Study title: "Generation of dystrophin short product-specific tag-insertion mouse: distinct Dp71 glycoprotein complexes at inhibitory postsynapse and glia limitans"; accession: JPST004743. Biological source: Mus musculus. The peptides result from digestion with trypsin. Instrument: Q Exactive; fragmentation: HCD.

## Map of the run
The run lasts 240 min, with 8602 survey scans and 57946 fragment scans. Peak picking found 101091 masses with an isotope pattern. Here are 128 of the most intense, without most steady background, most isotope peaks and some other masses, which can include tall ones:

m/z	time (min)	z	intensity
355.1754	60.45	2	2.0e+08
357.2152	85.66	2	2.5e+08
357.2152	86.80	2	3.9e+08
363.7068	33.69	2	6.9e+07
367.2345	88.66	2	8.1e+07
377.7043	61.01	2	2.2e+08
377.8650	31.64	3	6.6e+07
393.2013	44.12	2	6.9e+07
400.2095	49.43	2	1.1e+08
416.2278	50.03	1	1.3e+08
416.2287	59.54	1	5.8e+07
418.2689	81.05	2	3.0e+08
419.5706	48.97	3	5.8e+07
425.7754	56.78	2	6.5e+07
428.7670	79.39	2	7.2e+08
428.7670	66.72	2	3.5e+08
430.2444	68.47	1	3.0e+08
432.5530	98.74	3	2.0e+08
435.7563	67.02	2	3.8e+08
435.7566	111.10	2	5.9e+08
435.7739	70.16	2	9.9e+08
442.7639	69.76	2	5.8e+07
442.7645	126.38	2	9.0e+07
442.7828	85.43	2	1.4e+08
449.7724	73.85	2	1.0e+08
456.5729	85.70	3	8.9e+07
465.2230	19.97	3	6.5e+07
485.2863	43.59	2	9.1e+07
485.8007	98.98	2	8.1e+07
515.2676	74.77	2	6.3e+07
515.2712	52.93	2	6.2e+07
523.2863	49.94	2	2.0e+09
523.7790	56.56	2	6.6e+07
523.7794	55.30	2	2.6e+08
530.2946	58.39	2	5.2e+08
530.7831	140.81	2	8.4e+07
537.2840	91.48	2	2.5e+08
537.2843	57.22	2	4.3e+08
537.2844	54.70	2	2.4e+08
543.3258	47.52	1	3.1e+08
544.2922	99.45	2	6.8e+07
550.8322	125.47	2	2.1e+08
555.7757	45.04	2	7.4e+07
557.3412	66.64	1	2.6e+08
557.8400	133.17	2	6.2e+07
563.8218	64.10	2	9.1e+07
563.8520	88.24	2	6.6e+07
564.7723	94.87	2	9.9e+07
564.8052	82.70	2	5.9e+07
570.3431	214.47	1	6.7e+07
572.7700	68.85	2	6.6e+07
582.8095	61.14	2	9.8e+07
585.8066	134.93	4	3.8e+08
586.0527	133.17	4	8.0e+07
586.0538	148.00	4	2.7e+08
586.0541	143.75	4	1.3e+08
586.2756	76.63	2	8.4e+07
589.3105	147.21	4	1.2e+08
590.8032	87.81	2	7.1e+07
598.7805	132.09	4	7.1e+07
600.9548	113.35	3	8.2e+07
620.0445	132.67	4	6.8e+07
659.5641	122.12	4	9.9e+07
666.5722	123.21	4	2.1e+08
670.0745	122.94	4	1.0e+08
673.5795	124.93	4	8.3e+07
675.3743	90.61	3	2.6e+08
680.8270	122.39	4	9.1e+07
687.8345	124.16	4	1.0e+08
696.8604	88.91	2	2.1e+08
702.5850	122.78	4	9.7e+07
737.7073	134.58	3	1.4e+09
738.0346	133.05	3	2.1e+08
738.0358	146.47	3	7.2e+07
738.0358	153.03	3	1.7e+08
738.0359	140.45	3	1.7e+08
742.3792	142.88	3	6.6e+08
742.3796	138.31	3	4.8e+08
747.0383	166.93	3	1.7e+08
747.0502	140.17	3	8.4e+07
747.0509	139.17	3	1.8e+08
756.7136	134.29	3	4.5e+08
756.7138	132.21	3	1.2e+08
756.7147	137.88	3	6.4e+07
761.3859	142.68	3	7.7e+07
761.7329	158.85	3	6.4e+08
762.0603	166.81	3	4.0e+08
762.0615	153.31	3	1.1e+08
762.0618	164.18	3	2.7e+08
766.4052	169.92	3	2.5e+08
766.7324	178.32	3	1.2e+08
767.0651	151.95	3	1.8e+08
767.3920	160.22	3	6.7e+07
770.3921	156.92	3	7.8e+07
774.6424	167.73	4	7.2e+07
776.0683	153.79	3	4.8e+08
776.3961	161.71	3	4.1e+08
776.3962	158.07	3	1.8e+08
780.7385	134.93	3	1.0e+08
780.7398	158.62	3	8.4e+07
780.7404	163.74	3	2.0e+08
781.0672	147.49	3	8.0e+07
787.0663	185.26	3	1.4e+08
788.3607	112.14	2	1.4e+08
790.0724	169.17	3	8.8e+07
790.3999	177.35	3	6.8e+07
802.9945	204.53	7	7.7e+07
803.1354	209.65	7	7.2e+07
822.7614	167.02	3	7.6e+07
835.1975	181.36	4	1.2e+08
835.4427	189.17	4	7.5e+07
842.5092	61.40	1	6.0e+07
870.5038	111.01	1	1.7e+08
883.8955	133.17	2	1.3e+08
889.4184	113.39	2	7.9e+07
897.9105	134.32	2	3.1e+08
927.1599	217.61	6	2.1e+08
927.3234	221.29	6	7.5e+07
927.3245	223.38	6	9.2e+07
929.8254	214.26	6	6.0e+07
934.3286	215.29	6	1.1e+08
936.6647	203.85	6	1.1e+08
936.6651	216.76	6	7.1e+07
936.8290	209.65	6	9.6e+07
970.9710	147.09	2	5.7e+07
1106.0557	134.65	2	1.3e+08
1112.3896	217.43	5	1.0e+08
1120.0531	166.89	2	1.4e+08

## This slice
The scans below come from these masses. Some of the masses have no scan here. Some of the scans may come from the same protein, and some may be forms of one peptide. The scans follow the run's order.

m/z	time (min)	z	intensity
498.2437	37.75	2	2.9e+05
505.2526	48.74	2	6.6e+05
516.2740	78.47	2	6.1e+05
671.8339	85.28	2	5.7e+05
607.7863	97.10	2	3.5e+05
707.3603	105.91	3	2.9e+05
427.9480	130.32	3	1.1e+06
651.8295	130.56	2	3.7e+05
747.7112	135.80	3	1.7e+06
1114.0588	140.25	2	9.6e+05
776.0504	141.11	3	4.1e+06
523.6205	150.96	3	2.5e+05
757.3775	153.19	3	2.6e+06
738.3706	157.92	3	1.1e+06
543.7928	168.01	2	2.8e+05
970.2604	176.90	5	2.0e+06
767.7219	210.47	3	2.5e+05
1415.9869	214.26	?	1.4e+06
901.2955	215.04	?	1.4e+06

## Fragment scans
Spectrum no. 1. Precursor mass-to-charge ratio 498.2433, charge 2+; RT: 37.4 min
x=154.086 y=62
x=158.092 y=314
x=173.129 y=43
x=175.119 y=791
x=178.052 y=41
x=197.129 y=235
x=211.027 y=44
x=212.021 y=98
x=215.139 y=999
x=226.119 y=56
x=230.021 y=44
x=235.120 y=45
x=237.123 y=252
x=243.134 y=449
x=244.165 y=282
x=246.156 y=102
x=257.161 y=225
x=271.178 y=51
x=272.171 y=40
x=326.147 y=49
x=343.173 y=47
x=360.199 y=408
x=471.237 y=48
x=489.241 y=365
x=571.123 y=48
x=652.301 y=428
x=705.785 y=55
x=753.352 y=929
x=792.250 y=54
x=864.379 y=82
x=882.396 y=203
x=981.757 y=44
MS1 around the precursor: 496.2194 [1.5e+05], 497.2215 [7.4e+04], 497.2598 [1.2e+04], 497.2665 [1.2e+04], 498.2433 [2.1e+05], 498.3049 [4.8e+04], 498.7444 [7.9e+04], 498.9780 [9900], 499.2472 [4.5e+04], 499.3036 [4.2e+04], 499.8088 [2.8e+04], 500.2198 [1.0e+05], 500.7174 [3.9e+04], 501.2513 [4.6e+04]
Peptide candidates:
#1 LETYENAR 0.99
From: Pre-mRNA-processing factor 6 (Prpf6, Q91YR7)
Peak annotations: 158.092 = y(1)-NH3, 175.119 = y(1), 215.139 = a(2), 243.134 = b(2), 246.156 = y(2), 343.173 = y(3)-NH3, 360.199 = y(3), 489.241 = y(4), 652.301 = y(5), 753.352 = y(6), 864.379 = y(7)-H2O, 882.396 = y(7)

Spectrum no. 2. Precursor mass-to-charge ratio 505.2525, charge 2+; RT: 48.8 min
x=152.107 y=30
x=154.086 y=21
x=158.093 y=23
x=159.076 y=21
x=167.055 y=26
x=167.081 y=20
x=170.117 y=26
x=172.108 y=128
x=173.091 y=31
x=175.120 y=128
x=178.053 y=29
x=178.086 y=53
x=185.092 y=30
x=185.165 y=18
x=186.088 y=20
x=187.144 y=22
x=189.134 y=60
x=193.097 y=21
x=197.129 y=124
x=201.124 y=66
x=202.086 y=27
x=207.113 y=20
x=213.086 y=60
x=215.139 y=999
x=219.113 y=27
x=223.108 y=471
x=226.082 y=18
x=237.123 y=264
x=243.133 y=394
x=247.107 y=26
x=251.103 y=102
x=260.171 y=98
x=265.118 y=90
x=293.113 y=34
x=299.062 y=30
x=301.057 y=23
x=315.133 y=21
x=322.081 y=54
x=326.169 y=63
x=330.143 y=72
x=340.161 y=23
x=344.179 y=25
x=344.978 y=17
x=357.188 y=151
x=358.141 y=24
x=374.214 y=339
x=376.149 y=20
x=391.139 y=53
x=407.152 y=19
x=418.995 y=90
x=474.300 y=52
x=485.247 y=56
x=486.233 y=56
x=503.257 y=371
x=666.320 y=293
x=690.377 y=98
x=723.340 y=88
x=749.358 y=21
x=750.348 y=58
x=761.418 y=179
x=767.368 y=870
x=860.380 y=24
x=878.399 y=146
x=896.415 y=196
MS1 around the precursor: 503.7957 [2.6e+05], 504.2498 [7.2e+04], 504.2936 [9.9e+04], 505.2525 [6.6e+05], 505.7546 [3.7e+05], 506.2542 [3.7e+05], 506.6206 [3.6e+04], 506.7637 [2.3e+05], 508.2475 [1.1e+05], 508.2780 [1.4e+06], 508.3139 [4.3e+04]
Compared with scan 1, this peptide measures about 14.02 Da heavier. The peaks in common include that scan's b(2). Shifted by that mass: scan 1's y(1) to 189.134, y(2) to 260.171, y(3) to 374.214, y(4) to 503.257, y(5) to 666.320.
Peptide candidates:
#1 LETYENAR(+14.02) 0.85
From: Pre-mRNA-processing factor 6 (Prpf6, Q91YR7)
Peak annotations: 158.093 = NA-CO internal, 172.108 = y(1)-NH3, 186.088 = NA internal, 189.134 = y(1), 215.139 = a(2), 237.123 = TY-CO internal, 243.133 = b(2), 247.107 = TY-H2O internal, 260.171 = y(2), 265.118 = TY internal, 293.113 = YE internal, 326.169 = b(3)-H2O, 344.179 = b(3), 357.188 = y(3)-NH3, 374.214 = y(3), 407.152 = YEN internal, 485.247 = y(4)-H2O, 486.233 = y(4)-NH3, 503.257 = y(4), 666.320 = y(5), 749.358 = y(6)-H2O, 750.348 = y(6)-NH3, 767.368 = y(6), 878.399 = y(7)-H2O, 896.415 = y(7)

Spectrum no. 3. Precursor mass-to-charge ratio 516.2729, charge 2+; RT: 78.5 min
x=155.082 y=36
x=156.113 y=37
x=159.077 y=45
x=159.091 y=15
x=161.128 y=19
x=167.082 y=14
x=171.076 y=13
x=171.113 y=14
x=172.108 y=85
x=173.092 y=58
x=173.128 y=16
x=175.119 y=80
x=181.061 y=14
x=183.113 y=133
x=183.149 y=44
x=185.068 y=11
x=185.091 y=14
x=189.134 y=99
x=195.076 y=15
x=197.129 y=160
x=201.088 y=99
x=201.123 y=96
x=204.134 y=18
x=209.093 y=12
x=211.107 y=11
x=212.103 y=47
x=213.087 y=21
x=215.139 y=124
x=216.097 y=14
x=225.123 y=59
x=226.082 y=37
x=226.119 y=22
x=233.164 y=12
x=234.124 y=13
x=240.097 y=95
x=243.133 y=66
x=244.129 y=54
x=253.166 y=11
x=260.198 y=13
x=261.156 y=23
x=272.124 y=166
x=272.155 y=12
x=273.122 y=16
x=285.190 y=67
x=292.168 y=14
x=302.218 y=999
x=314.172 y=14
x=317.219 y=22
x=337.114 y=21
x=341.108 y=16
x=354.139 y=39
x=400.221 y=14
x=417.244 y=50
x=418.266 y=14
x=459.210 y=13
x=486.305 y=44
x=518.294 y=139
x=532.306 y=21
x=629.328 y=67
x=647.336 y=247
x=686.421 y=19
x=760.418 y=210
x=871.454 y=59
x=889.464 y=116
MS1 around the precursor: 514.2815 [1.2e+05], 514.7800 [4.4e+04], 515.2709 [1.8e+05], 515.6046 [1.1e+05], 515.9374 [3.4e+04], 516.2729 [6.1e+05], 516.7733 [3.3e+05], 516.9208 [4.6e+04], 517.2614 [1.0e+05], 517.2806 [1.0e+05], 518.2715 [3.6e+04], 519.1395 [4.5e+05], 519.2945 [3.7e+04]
Peptide candidates:
#1 AAELETDIR(+14.02) 0.90
From: Pre-mRNA-processing factor 6 (Prpf6, Q91YR7)
Peak annotations: 172.108 = y(1)-NH3, 173.092 = AE-CO internal, 189.134 = y(1), 201.088 = AE internal, 215.139 = EL-CO internal, 225.123 = EL-H2O internal, 243.133 = EL internal, 244.129 = a(3), 272.124 = b(3), 285.190 = y(2)-NH3, 302.218 = y(2), 314.172 = AEL internal, 400.221 = y(3)-NH3, 417.244 = y(3), 459.210 = LETD internal, 518.294 = y(4), 629.328 = y(5)-H2O, 647.336 = y(5), 760.418 = y(6), 871.454 = y(7)-H2O, 889.464 = y(7)

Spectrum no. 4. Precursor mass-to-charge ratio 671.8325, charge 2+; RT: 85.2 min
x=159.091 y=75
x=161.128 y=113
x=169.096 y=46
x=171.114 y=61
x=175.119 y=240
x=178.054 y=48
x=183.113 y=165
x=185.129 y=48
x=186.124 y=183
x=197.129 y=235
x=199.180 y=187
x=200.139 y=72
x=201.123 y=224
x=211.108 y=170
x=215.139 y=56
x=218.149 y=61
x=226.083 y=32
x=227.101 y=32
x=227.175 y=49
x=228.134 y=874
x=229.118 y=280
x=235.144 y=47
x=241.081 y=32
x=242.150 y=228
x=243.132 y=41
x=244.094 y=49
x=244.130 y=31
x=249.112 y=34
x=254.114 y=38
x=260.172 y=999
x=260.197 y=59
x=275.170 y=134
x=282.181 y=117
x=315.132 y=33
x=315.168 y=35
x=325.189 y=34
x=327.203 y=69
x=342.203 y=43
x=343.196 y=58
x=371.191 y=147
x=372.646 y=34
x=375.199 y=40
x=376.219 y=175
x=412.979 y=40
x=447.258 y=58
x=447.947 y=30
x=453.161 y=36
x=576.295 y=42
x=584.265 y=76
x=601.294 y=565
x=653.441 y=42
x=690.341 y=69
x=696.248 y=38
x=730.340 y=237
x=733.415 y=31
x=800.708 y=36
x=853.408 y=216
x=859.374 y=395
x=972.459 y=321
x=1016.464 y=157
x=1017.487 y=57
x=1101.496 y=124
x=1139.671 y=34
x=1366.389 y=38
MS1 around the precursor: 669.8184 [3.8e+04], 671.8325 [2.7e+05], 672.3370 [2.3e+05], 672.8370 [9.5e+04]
Peptide candidates:
#1 AAVELEEPEDAR(+14.02) 0.45
#2 AAVELEEPED(+14.02)AR 0.10
The site of the modification is ambiguous.
From: Pre-mRNA-processing factor 6 (Prpf6, Q91YR7), if the peptide is right
Peak annotations for the first candidate: 242.150 = b(3), 260.172 = y(2), 342.203 = VEL internal, 343.196 = a(4), 371.191 = b(4), 375.199 = y(3), 584.265 = y(5)-NH3, 601.294 = y(5), 730.340 = y(6), 859.374 = y(7), 972.459 = y(8), 1101.496 = y(9)

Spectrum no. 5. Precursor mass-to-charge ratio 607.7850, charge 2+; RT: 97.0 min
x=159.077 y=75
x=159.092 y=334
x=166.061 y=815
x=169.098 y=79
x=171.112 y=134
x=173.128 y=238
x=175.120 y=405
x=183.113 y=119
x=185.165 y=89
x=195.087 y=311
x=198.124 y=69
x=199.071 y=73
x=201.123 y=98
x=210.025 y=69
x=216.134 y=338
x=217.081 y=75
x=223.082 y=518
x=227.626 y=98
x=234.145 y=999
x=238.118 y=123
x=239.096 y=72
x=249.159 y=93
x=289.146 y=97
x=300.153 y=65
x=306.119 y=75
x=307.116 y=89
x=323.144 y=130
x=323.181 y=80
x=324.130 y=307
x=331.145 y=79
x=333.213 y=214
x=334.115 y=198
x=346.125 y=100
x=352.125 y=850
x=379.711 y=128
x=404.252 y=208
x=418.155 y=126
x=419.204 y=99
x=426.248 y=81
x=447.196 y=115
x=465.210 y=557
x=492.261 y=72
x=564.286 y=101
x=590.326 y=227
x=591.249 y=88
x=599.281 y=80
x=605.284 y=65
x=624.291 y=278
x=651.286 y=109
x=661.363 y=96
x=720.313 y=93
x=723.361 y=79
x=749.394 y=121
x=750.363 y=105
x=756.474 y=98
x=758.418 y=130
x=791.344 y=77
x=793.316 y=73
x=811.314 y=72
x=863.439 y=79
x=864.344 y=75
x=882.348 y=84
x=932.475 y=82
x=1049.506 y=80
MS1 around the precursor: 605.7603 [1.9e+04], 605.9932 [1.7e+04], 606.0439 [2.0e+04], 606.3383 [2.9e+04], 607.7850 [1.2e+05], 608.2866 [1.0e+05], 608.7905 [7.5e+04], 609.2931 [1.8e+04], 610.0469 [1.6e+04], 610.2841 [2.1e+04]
Peptide candidates:
#1 (+27.99)-HGELWC(+57.02)AVSK 0.90
From: Pre-mRNA-processing factor 6 (Prpf6, Q91YR7)
Peak annotations: 159.092 = immonium W, 166.061 = b(1), 171.112 = AV internal, 195.087 = a(2), 216.134 = y(2)-H2O, 223.082 = b(2), 234.145 = y(2), 300.153 = GEL internal, 324.130 = a(3), 331.145 = C(+57.02)AV internal, 333.213 = y(3), 334.115 = b(3)-H2O, 352.125 = b(3), 404.252 = y(4), 418.155 = WC(+57.02)A internal, 447.196 = b(4)-H2O, 465.210 = b(4), 564.286 = y(5), 651.286 = b(5), 750.363 = y(6), 793.316 = b(6)-H2O, 811.314 = b(6), 863.439 = y(7), 864.344 = b(7)-H2O, 882.348 = b(7), 1049.506 = y(9)

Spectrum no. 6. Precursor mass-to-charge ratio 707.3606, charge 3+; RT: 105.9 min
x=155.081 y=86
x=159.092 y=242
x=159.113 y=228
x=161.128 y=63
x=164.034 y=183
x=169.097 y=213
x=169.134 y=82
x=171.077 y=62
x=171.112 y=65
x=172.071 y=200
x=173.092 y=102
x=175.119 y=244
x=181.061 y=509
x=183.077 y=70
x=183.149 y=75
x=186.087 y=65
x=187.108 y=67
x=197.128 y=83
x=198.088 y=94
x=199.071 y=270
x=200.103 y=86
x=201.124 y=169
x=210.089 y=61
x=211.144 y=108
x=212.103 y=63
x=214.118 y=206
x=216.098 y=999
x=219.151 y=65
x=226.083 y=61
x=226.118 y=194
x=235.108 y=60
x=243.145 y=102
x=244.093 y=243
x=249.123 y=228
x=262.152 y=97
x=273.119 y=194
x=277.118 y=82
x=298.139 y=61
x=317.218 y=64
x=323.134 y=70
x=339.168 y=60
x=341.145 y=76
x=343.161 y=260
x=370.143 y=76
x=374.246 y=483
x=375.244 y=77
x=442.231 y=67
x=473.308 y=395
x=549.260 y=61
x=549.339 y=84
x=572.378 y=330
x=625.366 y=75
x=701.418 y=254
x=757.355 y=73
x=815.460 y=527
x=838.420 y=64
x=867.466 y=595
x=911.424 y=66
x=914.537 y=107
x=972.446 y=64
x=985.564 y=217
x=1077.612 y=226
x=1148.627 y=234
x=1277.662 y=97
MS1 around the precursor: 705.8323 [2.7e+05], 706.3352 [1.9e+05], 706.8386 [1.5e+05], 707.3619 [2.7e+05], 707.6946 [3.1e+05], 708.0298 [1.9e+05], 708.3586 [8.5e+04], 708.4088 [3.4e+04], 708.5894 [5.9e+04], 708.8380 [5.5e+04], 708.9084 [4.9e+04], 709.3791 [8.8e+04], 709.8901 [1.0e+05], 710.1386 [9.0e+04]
Peptide candidates:
#1 SQGNVDNKEYAVNEVVGGIK 0.99
From: Mortality factor 4-like protein 2 (Morf4l2, Q9R0Q4)
Peak annotations: 159.113 = y(3)++, 171.112 = AV internal, 172.071 = GN internal, 186.087 = QG internal, 198.088 = b(2)-H2O, 199.071 = b(2)-NH3, 214.118 = NV internal, 216.098 = b(2), 226.083 = NE-H2O internal, 235.108 = YA internal, 243.145 = NK internal, 244.093 = NE internal, 273.119 = b(3), 317.218 = y(3), 343.161 = VNE internal, 442.231 = VNEV internal, 473.308 = y(5), 572.378 = y(6), 701.418 = y(7), 815.460 = y(8), 867.466 = y(16)++, 914.537 = y(9), 972.446 = b(9), 985.564 = y(10), 1148.627 = y(11), 1277.662 = y(12)

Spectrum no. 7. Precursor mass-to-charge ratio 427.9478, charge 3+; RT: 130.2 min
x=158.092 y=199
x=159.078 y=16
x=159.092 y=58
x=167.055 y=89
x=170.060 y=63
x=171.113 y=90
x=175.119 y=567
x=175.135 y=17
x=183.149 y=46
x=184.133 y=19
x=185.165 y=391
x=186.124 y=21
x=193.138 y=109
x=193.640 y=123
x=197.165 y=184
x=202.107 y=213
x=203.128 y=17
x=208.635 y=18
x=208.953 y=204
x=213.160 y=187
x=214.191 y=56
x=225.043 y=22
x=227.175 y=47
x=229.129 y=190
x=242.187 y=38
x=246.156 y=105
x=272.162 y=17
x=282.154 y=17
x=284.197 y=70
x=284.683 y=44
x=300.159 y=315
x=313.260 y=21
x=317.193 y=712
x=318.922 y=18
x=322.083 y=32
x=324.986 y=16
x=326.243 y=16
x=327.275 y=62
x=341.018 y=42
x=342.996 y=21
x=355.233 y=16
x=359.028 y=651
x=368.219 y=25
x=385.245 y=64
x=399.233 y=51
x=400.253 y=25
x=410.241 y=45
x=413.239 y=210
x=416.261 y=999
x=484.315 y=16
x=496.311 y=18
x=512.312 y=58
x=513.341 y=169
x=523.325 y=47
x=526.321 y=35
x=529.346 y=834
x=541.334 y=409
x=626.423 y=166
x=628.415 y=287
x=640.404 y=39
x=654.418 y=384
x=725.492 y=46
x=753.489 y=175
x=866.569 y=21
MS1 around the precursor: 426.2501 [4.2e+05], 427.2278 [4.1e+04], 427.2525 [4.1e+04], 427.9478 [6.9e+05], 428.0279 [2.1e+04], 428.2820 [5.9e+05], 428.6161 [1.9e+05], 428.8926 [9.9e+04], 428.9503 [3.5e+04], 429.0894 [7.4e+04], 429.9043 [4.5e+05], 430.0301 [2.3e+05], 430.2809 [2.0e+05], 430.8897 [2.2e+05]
Peptide candidates:
#1 KIGEILVLVAAR 0.99
From: Pre-mRNA-processing factor 6 (Prpf6, Q91YR7)
Peak annotations: 158.092 = y(1)-NH3, 171.113 = IG internal, 175.119 = y(1), 185.165 = LV-CO internal, 208.635 = y(4)++, 213.160 = LV internal, 214.191 = a(2), 227.175 = IL internal, 229.129 = y(2)-NH3, 242.187 = b(2), 246.156 = y(2), 284.197 = LVA internal, 317.193 = y(3), 326.243 = ILV internal, 355.233 = LVAA internal, 385.245 = y(11)+++, 399.233 = y(4)-NH3, 410.241 = b(4)-H2O, 413.239 = IGEI internal, 416.261 = y(4), 513.341 = a(5), 523.325 = b(5)-H2O, 529.346 = y(5), 541.334 = b(5), 626.423 = a(6), 628.415 = y(6), 654.418 = b(6), 725.492 = a(7), 753.489 = b(7), 866.569 = b(8)

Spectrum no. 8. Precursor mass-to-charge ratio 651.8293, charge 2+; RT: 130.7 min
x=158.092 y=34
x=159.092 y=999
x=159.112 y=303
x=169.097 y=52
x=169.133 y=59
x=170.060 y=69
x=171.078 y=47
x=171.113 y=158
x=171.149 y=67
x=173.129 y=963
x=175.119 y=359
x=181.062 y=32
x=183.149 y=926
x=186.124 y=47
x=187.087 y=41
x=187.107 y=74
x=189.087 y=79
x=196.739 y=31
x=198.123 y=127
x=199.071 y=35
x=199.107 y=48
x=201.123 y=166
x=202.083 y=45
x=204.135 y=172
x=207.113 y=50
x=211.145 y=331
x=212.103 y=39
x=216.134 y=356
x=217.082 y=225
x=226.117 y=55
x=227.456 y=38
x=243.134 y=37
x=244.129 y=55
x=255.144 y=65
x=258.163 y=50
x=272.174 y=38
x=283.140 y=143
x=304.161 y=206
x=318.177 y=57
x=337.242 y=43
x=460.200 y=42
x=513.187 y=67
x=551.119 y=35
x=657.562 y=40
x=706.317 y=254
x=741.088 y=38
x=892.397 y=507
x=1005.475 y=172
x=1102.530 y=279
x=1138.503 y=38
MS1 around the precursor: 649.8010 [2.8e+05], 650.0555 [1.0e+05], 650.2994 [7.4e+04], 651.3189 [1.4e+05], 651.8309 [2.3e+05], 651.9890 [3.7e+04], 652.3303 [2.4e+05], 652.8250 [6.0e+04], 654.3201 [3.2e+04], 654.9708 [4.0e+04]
Peptide candidates:
#1 TVPLWC(+57.02)LEER 0.99
From: Breast cancer anti-estrogen resistance protein 3 homolog (Bcar3, Q9QZK2)
Peak annotations: 158.092 = y(1)-NH3, 159.092 = immonium W, 173.129 = a(2), 175.119 = y(1), 183.149 = PL-CO internal, 201.123 = b(2), 211.145 = PL internal, 243.134 = LE internal, 304.161 = y(2), 460.200 = LWC(+57.02) internal, 706.317 = y(5), 892.397 = y(6), 1005.475 = y(7), 1102.530 = y(8)

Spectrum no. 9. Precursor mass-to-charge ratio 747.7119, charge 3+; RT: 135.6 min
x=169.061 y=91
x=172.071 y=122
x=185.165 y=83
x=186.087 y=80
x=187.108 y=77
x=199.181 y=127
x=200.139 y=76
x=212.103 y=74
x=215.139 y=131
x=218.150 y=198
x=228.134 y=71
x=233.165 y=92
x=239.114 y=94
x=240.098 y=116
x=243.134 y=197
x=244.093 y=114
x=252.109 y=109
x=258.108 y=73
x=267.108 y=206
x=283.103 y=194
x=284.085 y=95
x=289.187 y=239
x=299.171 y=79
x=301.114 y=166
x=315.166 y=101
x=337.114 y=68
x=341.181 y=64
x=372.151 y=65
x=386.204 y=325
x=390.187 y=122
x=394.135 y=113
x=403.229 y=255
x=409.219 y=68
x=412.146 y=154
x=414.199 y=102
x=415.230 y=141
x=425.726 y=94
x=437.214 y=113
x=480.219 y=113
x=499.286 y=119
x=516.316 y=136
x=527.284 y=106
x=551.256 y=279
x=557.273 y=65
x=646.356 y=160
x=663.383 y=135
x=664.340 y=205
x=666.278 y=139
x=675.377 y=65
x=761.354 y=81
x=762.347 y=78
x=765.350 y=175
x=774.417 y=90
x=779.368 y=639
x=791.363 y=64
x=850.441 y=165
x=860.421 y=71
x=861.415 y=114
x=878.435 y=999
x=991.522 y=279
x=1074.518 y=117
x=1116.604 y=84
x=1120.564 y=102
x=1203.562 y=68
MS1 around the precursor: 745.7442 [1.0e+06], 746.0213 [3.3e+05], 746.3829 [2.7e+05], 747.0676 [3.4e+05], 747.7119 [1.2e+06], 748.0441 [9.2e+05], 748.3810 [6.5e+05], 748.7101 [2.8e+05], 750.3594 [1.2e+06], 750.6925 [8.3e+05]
Peptide candidates: unidentified

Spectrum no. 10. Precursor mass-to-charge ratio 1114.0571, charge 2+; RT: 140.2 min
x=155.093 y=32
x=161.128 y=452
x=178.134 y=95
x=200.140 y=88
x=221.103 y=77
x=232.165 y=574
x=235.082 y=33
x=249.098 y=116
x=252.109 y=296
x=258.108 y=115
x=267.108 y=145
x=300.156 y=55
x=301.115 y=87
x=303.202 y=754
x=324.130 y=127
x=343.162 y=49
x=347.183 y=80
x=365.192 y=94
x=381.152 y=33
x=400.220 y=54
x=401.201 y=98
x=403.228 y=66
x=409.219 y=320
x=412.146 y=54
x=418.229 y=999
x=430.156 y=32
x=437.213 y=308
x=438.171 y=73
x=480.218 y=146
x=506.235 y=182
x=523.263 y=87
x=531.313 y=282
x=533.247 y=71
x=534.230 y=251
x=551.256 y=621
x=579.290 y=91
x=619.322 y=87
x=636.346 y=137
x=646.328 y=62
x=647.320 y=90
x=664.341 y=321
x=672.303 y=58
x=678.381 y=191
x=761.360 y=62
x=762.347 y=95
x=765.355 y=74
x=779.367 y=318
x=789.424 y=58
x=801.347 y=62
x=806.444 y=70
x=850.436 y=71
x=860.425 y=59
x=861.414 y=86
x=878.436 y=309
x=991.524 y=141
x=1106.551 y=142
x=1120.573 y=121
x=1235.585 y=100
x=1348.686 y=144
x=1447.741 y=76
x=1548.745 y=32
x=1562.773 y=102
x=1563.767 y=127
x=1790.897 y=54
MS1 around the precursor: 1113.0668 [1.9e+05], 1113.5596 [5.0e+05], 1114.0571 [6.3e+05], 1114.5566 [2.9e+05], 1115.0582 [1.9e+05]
Peptide candidates:
#1 LGEHNIDVLEGGE(+14.02)QFIDAEK 0.35
From: RIKEN cDNA 1810009J06 gene (1810009J06Rik, Q9CPN7), if the peptide is right
Peak annotations: 258.108 = GGE(+14.02) internal, 300.156 = b(3), 324.130 = GEH internal, 343.162 = NID internal, 365.192 = HNI internal, 381.152 = EHN internal, 409.219 = a(4), 437.213 = b(4), 480.218 = HNID internal, 523.263 = a(5), 533.247 = b(5)-H2O, 534.230 = b(5)-NH3, 551.256 = b(5), 636.346 = a(6), 646.328 = b(6)-H2O, 647.320 = b(6)-NH3, 664.341 = b(6), 761.360 = b(7)-H2O, 762.347 = b(7)-NH3, 779.367 = b(7), 850.436 = y(7), 860.425 = b(8)-H2O, 861.414 = b(8)-NH3, 878.436 = b(8), 991.524 = b(9), 1120.573 = b(10), 1563.767 = y(14), 1790.897 = y(16)

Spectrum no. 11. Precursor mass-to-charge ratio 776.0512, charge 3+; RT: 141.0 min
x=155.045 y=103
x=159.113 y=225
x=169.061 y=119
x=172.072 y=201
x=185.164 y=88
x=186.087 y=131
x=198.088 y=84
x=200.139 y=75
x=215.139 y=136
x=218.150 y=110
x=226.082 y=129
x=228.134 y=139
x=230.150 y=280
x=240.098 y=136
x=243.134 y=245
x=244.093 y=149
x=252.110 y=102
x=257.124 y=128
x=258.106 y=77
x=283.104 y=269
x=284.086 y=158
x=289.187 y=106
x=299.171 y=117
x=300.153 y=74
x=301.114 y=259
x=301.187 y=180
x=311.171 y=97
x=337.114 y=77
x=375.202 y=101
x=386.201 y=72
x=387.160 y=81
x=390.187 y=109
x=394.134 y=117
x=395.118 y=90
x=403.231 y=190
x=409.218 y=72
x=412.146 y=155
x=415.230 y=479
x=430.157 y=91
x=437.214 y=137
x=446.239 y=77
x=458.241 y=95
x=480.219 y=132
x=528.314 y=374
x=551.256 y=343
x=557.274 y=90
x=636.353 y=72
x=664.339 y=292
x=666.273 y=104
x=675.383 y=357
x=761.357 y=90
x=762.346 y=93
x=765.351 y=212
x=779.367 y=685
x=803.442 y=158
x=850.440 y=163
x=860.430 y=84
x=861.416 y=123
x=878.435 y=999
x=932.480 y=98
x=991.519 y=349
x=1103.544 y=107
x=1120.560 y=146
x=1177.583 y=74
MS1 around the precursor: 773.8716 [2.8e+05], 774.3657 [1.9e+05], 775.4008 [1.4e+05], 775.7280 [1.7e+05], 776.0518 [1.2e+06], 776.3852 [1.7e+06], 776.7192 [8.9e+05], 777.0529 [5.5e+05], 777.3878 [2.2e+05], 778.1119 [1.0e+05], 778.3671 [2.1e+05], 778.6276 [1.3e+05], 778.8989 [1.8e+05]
Peptide candidates:
#1 LGEHNIDVLEGGEQFIDAEKI 0.90
From: RIKEN cDNA 1810009J06 gene (1810009J06Rik, Q9CPN7)
Peak annotations: 226.082 = EGG-H2O internal, 244.093 = EGG internal, 300.153 = b(3), 390.187 = b(7)++, 409.218 = a(4), 437.214 = b(4), 480.219 = HNID internal, 551.256 = b(5), 664.339 = b(6), 761.357 = b(7)-H2O, 762.346 = b(7)-NH3, 779.367 = b(7), 850.440 = a(8), 860.430 = b(8)-H2O, 861.416 = b(8)-NH3, 878.435 = b(8), 991.519 = b(9), 1103.544 = b(10)-NH3, 1120.560 = b(10), 1177.583 = b(11)

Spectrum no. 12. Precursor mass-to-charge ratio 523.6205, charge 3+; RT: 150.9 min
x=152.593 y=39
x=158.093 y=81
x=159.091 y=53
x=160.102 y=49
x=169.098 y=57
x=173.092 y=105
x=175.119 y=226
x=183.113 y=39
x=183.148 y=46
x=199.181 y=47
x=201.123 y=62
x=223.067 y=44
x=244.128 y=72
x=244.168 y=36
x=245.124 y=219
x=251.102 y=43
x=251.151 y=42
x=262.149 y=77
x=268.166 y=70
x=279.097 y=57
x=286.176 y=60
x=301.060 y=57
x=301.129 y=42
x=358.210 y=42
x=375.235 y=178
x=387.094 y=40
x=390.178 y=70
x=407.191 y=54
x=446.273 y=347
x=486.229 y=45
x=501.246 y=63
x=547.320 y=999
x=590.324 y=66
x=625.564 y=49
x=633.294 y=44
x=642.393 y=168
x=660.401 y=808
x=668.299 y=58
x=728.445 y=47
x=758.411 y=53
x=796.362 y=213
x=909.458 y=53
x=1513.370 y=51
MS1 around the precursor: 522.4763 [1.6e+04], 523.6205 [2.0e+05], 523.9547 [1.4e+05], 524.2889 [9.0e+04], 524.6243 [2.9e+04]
Peptide candidates:
#1 YDKFNQILTALSR 0.99
From: Breast cancer anti-estrogen resistance protein 3 homolog (Bcar3, Q9QZK2)
Peak annotations: 158.093 = y(1)-NH3, 173.092 = TA internal, 175.119 = y(1), 183.113 = LS-H2O internal, 201.123 = LS internal, 244.128 = DK internal, 245.124 = y(2)-NH3, 251.102 = a(2), 262.149 = y(2), 268.166 = LTA-H2O internal, 279.097 = b(2), 286.176 = LTA internal, 358.210 = y(3)-NH3, 375.235 = y(3), 390.178 = b(6)-NH3++, 407.191 = b(3), 446.273 = y(4), 547.320 = y(5), 642.393 = y(6)-H2O, 660.401 = y(6), 668.299 = b(5), 796.362 = b(6), 909.458 = b(7)

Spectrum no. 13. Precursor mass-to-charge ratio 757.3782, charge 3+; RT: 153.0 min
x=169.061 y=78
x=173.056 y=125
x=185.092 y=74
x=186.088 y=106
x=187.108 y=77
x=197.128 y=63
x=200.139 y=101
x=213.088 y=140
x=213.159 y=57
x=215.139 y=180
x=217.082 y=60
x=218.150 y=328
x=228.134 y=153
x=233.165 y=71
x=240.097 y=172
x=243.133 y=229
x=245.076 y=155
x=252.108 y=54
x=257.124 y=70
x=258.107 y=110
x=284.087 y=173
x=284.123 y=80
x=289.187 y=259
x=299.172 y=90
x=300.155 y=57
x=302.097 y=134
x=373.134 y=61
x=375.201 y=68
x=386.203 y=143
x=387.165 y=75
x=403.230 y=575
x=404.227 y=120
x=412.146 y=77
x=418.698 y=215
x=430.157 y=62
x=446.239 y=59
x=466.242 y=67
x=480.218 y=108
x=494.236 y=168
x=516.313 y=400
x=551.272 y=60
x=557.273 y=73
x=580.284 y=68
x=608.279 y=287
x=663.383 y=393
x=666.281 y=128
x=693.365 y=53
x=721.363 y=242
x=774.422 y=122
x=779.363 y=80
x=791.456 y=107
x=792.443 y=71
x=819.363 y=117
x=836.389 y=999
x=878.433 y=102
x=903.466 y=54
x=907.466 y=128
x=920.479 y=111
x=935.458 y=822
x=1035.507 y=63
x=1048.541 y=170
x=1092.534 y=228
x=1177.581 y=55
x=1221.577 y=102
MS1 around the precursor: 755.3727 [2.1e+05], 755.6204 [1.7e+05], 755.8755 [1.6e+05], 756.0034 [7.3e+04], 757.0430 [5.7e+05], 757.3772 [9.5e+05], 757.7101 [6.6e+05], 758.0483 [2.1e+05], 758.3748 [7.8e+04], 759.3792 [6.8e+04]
Peptide candidates:
#1 (+57.02)-LGEHNIDVLEGGEQFIDAEK 0.25
#2 LGEH(+57.02)NIDVLEGGEQFIDAEK 0.10
The site of the modification is ambiguous.
From: RIKEN cDNA 1810009J06 gene (1810009J06Rik, Q9CPN7), if the peptide is right
Peak annotations for the first candidate: 200.139 = a(2), 228.134 = b(2), 300.155 = LEG internal, 373.134 = EGGE internal, 418.698 = b(7)++, 466.242 = a(4), 480.218 = HNID internal, 494.236 = b(4), 580.284 = a(5), 608.279 = b(5), 693.365 = a(6), 721.363 = b(6), 819.363 = b(7)-NH3, 836.389 = b(7), 907.466 = a(8), 935.458 = b(8), 1048.541 = b(9), 1177.581 = b(10)

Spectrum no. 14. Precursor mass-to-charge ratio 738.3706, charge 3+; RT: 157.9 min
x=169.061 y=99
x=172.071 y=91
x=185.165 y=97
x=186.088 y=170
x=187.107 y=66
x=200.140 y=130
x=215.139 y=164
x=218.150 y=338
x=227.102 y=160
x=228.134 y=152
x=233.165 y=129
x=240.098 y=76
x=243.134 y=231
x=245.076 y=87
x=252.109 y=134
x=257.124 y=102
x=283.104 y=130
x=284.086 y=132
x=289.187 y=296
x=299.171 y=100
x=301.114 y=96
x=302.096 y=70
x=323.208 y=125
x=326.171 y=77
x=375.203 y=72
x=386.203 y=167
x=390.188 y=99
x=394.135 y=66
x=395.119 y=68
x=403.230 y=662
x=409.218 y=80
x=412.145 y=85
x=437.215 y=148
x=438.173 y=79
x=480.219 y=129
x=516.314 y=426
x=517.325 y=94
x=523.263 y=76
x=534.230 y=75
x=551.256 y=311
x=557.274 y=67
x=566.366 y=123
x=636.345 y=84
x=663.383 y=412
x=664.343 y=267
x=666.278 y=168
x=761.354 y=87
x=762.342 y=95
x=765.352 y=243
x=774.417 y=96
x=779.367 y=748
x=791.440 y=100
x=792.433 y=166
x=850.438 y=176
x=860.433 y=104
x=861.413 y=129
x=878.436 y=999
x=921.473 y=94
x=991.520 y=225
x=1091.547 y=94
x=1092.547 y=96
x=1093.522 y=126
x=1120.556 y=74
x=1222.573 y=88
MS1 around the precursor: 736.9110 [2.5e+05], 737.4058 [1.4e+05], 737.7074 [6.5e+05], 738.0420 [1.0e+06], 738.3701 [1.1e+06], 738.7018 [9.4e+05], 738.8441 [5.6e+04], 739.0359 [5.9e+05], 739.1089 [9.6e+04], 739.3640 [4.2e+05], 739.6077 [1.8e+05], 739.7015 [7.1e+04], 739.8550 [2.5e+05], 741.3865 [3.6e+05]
Relative to scan 11, this peptide measures about 113.04 Da lighter. Shared peaks include scan 11's b(4), b(5), b(6), b(7), b(7)++, b(8), b(9) and b(10).
Peptide candidates:
#1 LGEHNIDVLEGGEQFIDAEK 0.90
From: RIKEN cDNA 1810009J06 gene (1810009J06Rik, Q9CPN7)
Peak annotations: 390.188 = b(7)++, 409.218 = a(4), 437.215 = b(4), 438.173 = GEHN internal, 480.219 = HNID internal, 523.263 = a(5), 534.230 = b(5)-NH3, 551.256 = b(5), 636.345 = a(6), 664.343 = b(6), 761.354 = b(7)-H2O, 762.342 = b(7)-NH3, 779.367 = b(7), 850.438 = y(7), 860.433 = b(8)-H2O, 861.413 = b(8)-NH3, 878.436 = b(8), 991.520 = b(9), 1093.522 = y(10), 1120.556 = b(10), 1222.573 = y(11)

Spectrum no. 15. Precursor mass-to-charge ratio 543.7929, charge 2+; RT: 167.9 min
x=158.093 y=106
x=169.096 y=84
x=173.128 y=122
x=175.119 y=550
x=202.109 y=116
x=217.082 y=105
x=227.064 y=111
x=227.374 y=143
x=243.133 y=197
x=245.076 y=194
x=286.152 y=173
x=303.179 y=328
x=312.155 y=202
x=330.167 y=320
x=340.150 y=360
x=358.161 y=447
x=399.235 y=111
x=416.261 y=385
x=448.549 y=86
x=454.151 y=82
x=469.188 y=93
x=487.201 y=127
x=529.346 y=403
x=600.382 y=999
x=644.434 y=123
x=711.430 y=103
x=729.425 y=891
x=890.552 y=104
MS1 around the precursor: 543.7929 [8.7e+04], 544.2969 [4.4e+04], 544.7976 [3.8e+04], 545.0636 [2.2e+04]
Peptide candidates:
#1 (+27.99)-ESLEALLQR 0.85
From: Pre-mRNA-processing factor 6 (Prpf6, Q91YR7)
Peak annotations: 158.093 = y(1)-NH3, 175.119 = y(1), 217.082 = a(2), 227.064 = b(2)-H2O, 243.133 = LE internal, 245.076 = b(2), 286.152 = y(2)-NH3, 303.179 = y(2), 330.167 = a(3), 340.150 = b(3)-H2O, 358.161 = b(3), 399.235 = y(3)-NH3, 416.261 = y(3), 469.188 = b(4)-H2O, 487.201 = b(4), 529.346 = y(4), 600.382 = y(5), 729.425 = y(6)

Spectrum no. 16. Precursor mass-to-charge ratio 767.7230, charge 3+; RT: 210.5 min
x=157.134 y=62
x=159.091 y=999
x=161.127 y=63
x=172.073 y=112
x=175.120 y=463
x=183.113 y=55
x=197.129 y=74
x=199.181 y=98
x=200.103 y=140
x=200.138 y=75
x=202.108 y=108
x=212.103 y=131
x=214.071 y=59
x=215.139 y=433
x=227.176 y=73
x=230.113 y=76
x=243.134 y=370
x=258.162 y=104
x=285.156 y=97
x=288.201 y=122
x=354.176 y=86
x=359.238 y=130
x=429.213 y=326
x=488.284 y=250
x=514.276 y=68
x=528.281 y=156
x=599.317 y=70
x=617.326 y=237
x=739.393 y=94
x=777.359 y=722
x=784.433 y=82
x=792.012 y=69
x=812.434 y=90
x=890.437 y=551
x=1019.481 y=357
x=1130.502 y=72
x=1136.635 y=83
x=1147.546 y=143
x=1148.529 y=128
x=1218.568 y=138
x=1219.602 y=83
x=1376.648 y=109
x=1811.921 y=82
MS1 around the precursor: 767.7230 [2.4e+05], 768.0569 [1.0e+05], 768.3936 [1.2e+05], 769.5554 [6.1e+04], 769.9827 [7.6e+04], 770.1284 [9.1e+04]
Peptide candidates:
#1 LEWVLGNISAAQELC(+57.02)EEALR 0.99
From: Pre-mRNA-processing factor 6 (Prpf6, Q91YR7)
Peak annotations: 159.091 = immonium W, 172.073 = GN internal, 175.120 = y(1), 200.103 = AQ internal, 212.103 = SAA-H2O internal, 215.139 = a(2), 230.113 = SAA internal, 243.134 = b(2), 285.156 = LGN internal, 288.201 = y(2), 359.238 = y(3), 429.213 = b(3), 488.284 = y(4), 528.281 = b(4), 599.317 = y(5)-H2O, 617.326 = y(5), 777.359 = y(6), 784.433 = a(7), 812.434 = b(7), 890.437 = y(7), 1019.481 = y(8), 1130.502 = y(9)-NH3, 1147.546 = y(9), 1218.568 = y(10), 1376.648 = y(12)

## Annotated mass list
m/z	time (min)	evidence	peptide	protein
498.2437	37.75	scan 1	LETYENAR	Prpf6
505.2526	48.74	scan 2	LETYENAR(+14.02)	Prpf6
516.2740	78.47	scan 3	AAELETDIR(+14.02)	Prpf6
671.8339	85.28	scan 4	AAVELEEPEDAR(+14.02) (only a guess)	Prpf6, if the peptide is right
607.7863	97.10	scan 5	(+27.99)-HGELWC(+57.02)AVSK	Prpf6
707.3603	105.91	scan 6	SQGNVDNKEYAVNEVVGGIK	Morf4l2
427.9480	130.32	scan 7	KIGEILVLVAAR	Prpf6
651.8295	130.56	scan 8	TVPLWC(+57.02)LEER	Bcar3
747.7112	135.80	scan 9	no label	-
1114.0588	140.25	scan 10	LGEHNIDVLEGGE(+14.02)QFIDAEK (only a guess)	RIKEN cDNA 1810009J06 gene (Q9CPN7), if the peptide is right
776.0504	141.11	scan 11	LGEHNIDVLEGGEQFIDAEKI	RIKEN cDNA 1810009J06 gene (Q9CPN7)
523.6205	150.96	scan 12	YDKFNQILTALSR	Bcar3
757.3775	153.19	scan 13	(+57.02)-LGEHNIDVLEGGEQFIDAEK (only a guess)	RIKEN cDNA 1810009J06 gene (Q9CPN7), if the peptide is right
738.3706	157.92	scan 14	LGEHNIDVLEGGEQFIDAEK	RIKEN cDNA 1810009J06 gene (Q9CPN7)
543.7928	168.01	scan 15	(+27.99)-ESLEALLQR	Prpf6
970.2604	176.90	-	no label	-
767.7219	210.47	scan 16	LEWVLGNISAAQELC(+57.02)EEALR	Prpf6
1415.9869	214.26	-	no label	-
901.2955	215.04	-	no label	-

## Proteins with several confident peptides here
- Scans 1, 2, 3, 5, 7, 15 and 16: 6 peptides of Pre-mRNA-processing factor 6 (Prpf6, Q91YR7). These scans cover residues 379-387, 443-450, 591-599, 684-703, 908-917 and 925-936 of its 941 residues. Scan 4 may belong here too.
- Scans 8 and 12: 2 peptides of Breast cancer anti-estrogen resistance protein 3 homolog (Bcar3, Q9QZK2). These scans cover residues 250-259 and 796-808 of its 820 residues.
- Scans 11 and 14: 2 peptides of RIKEN cDNA 1810009J06 gene (1810009J06Rik, Q9CPN7). These scans cover residues 74-94 of its 247 residues. Scans 10 and 13 may belong here too.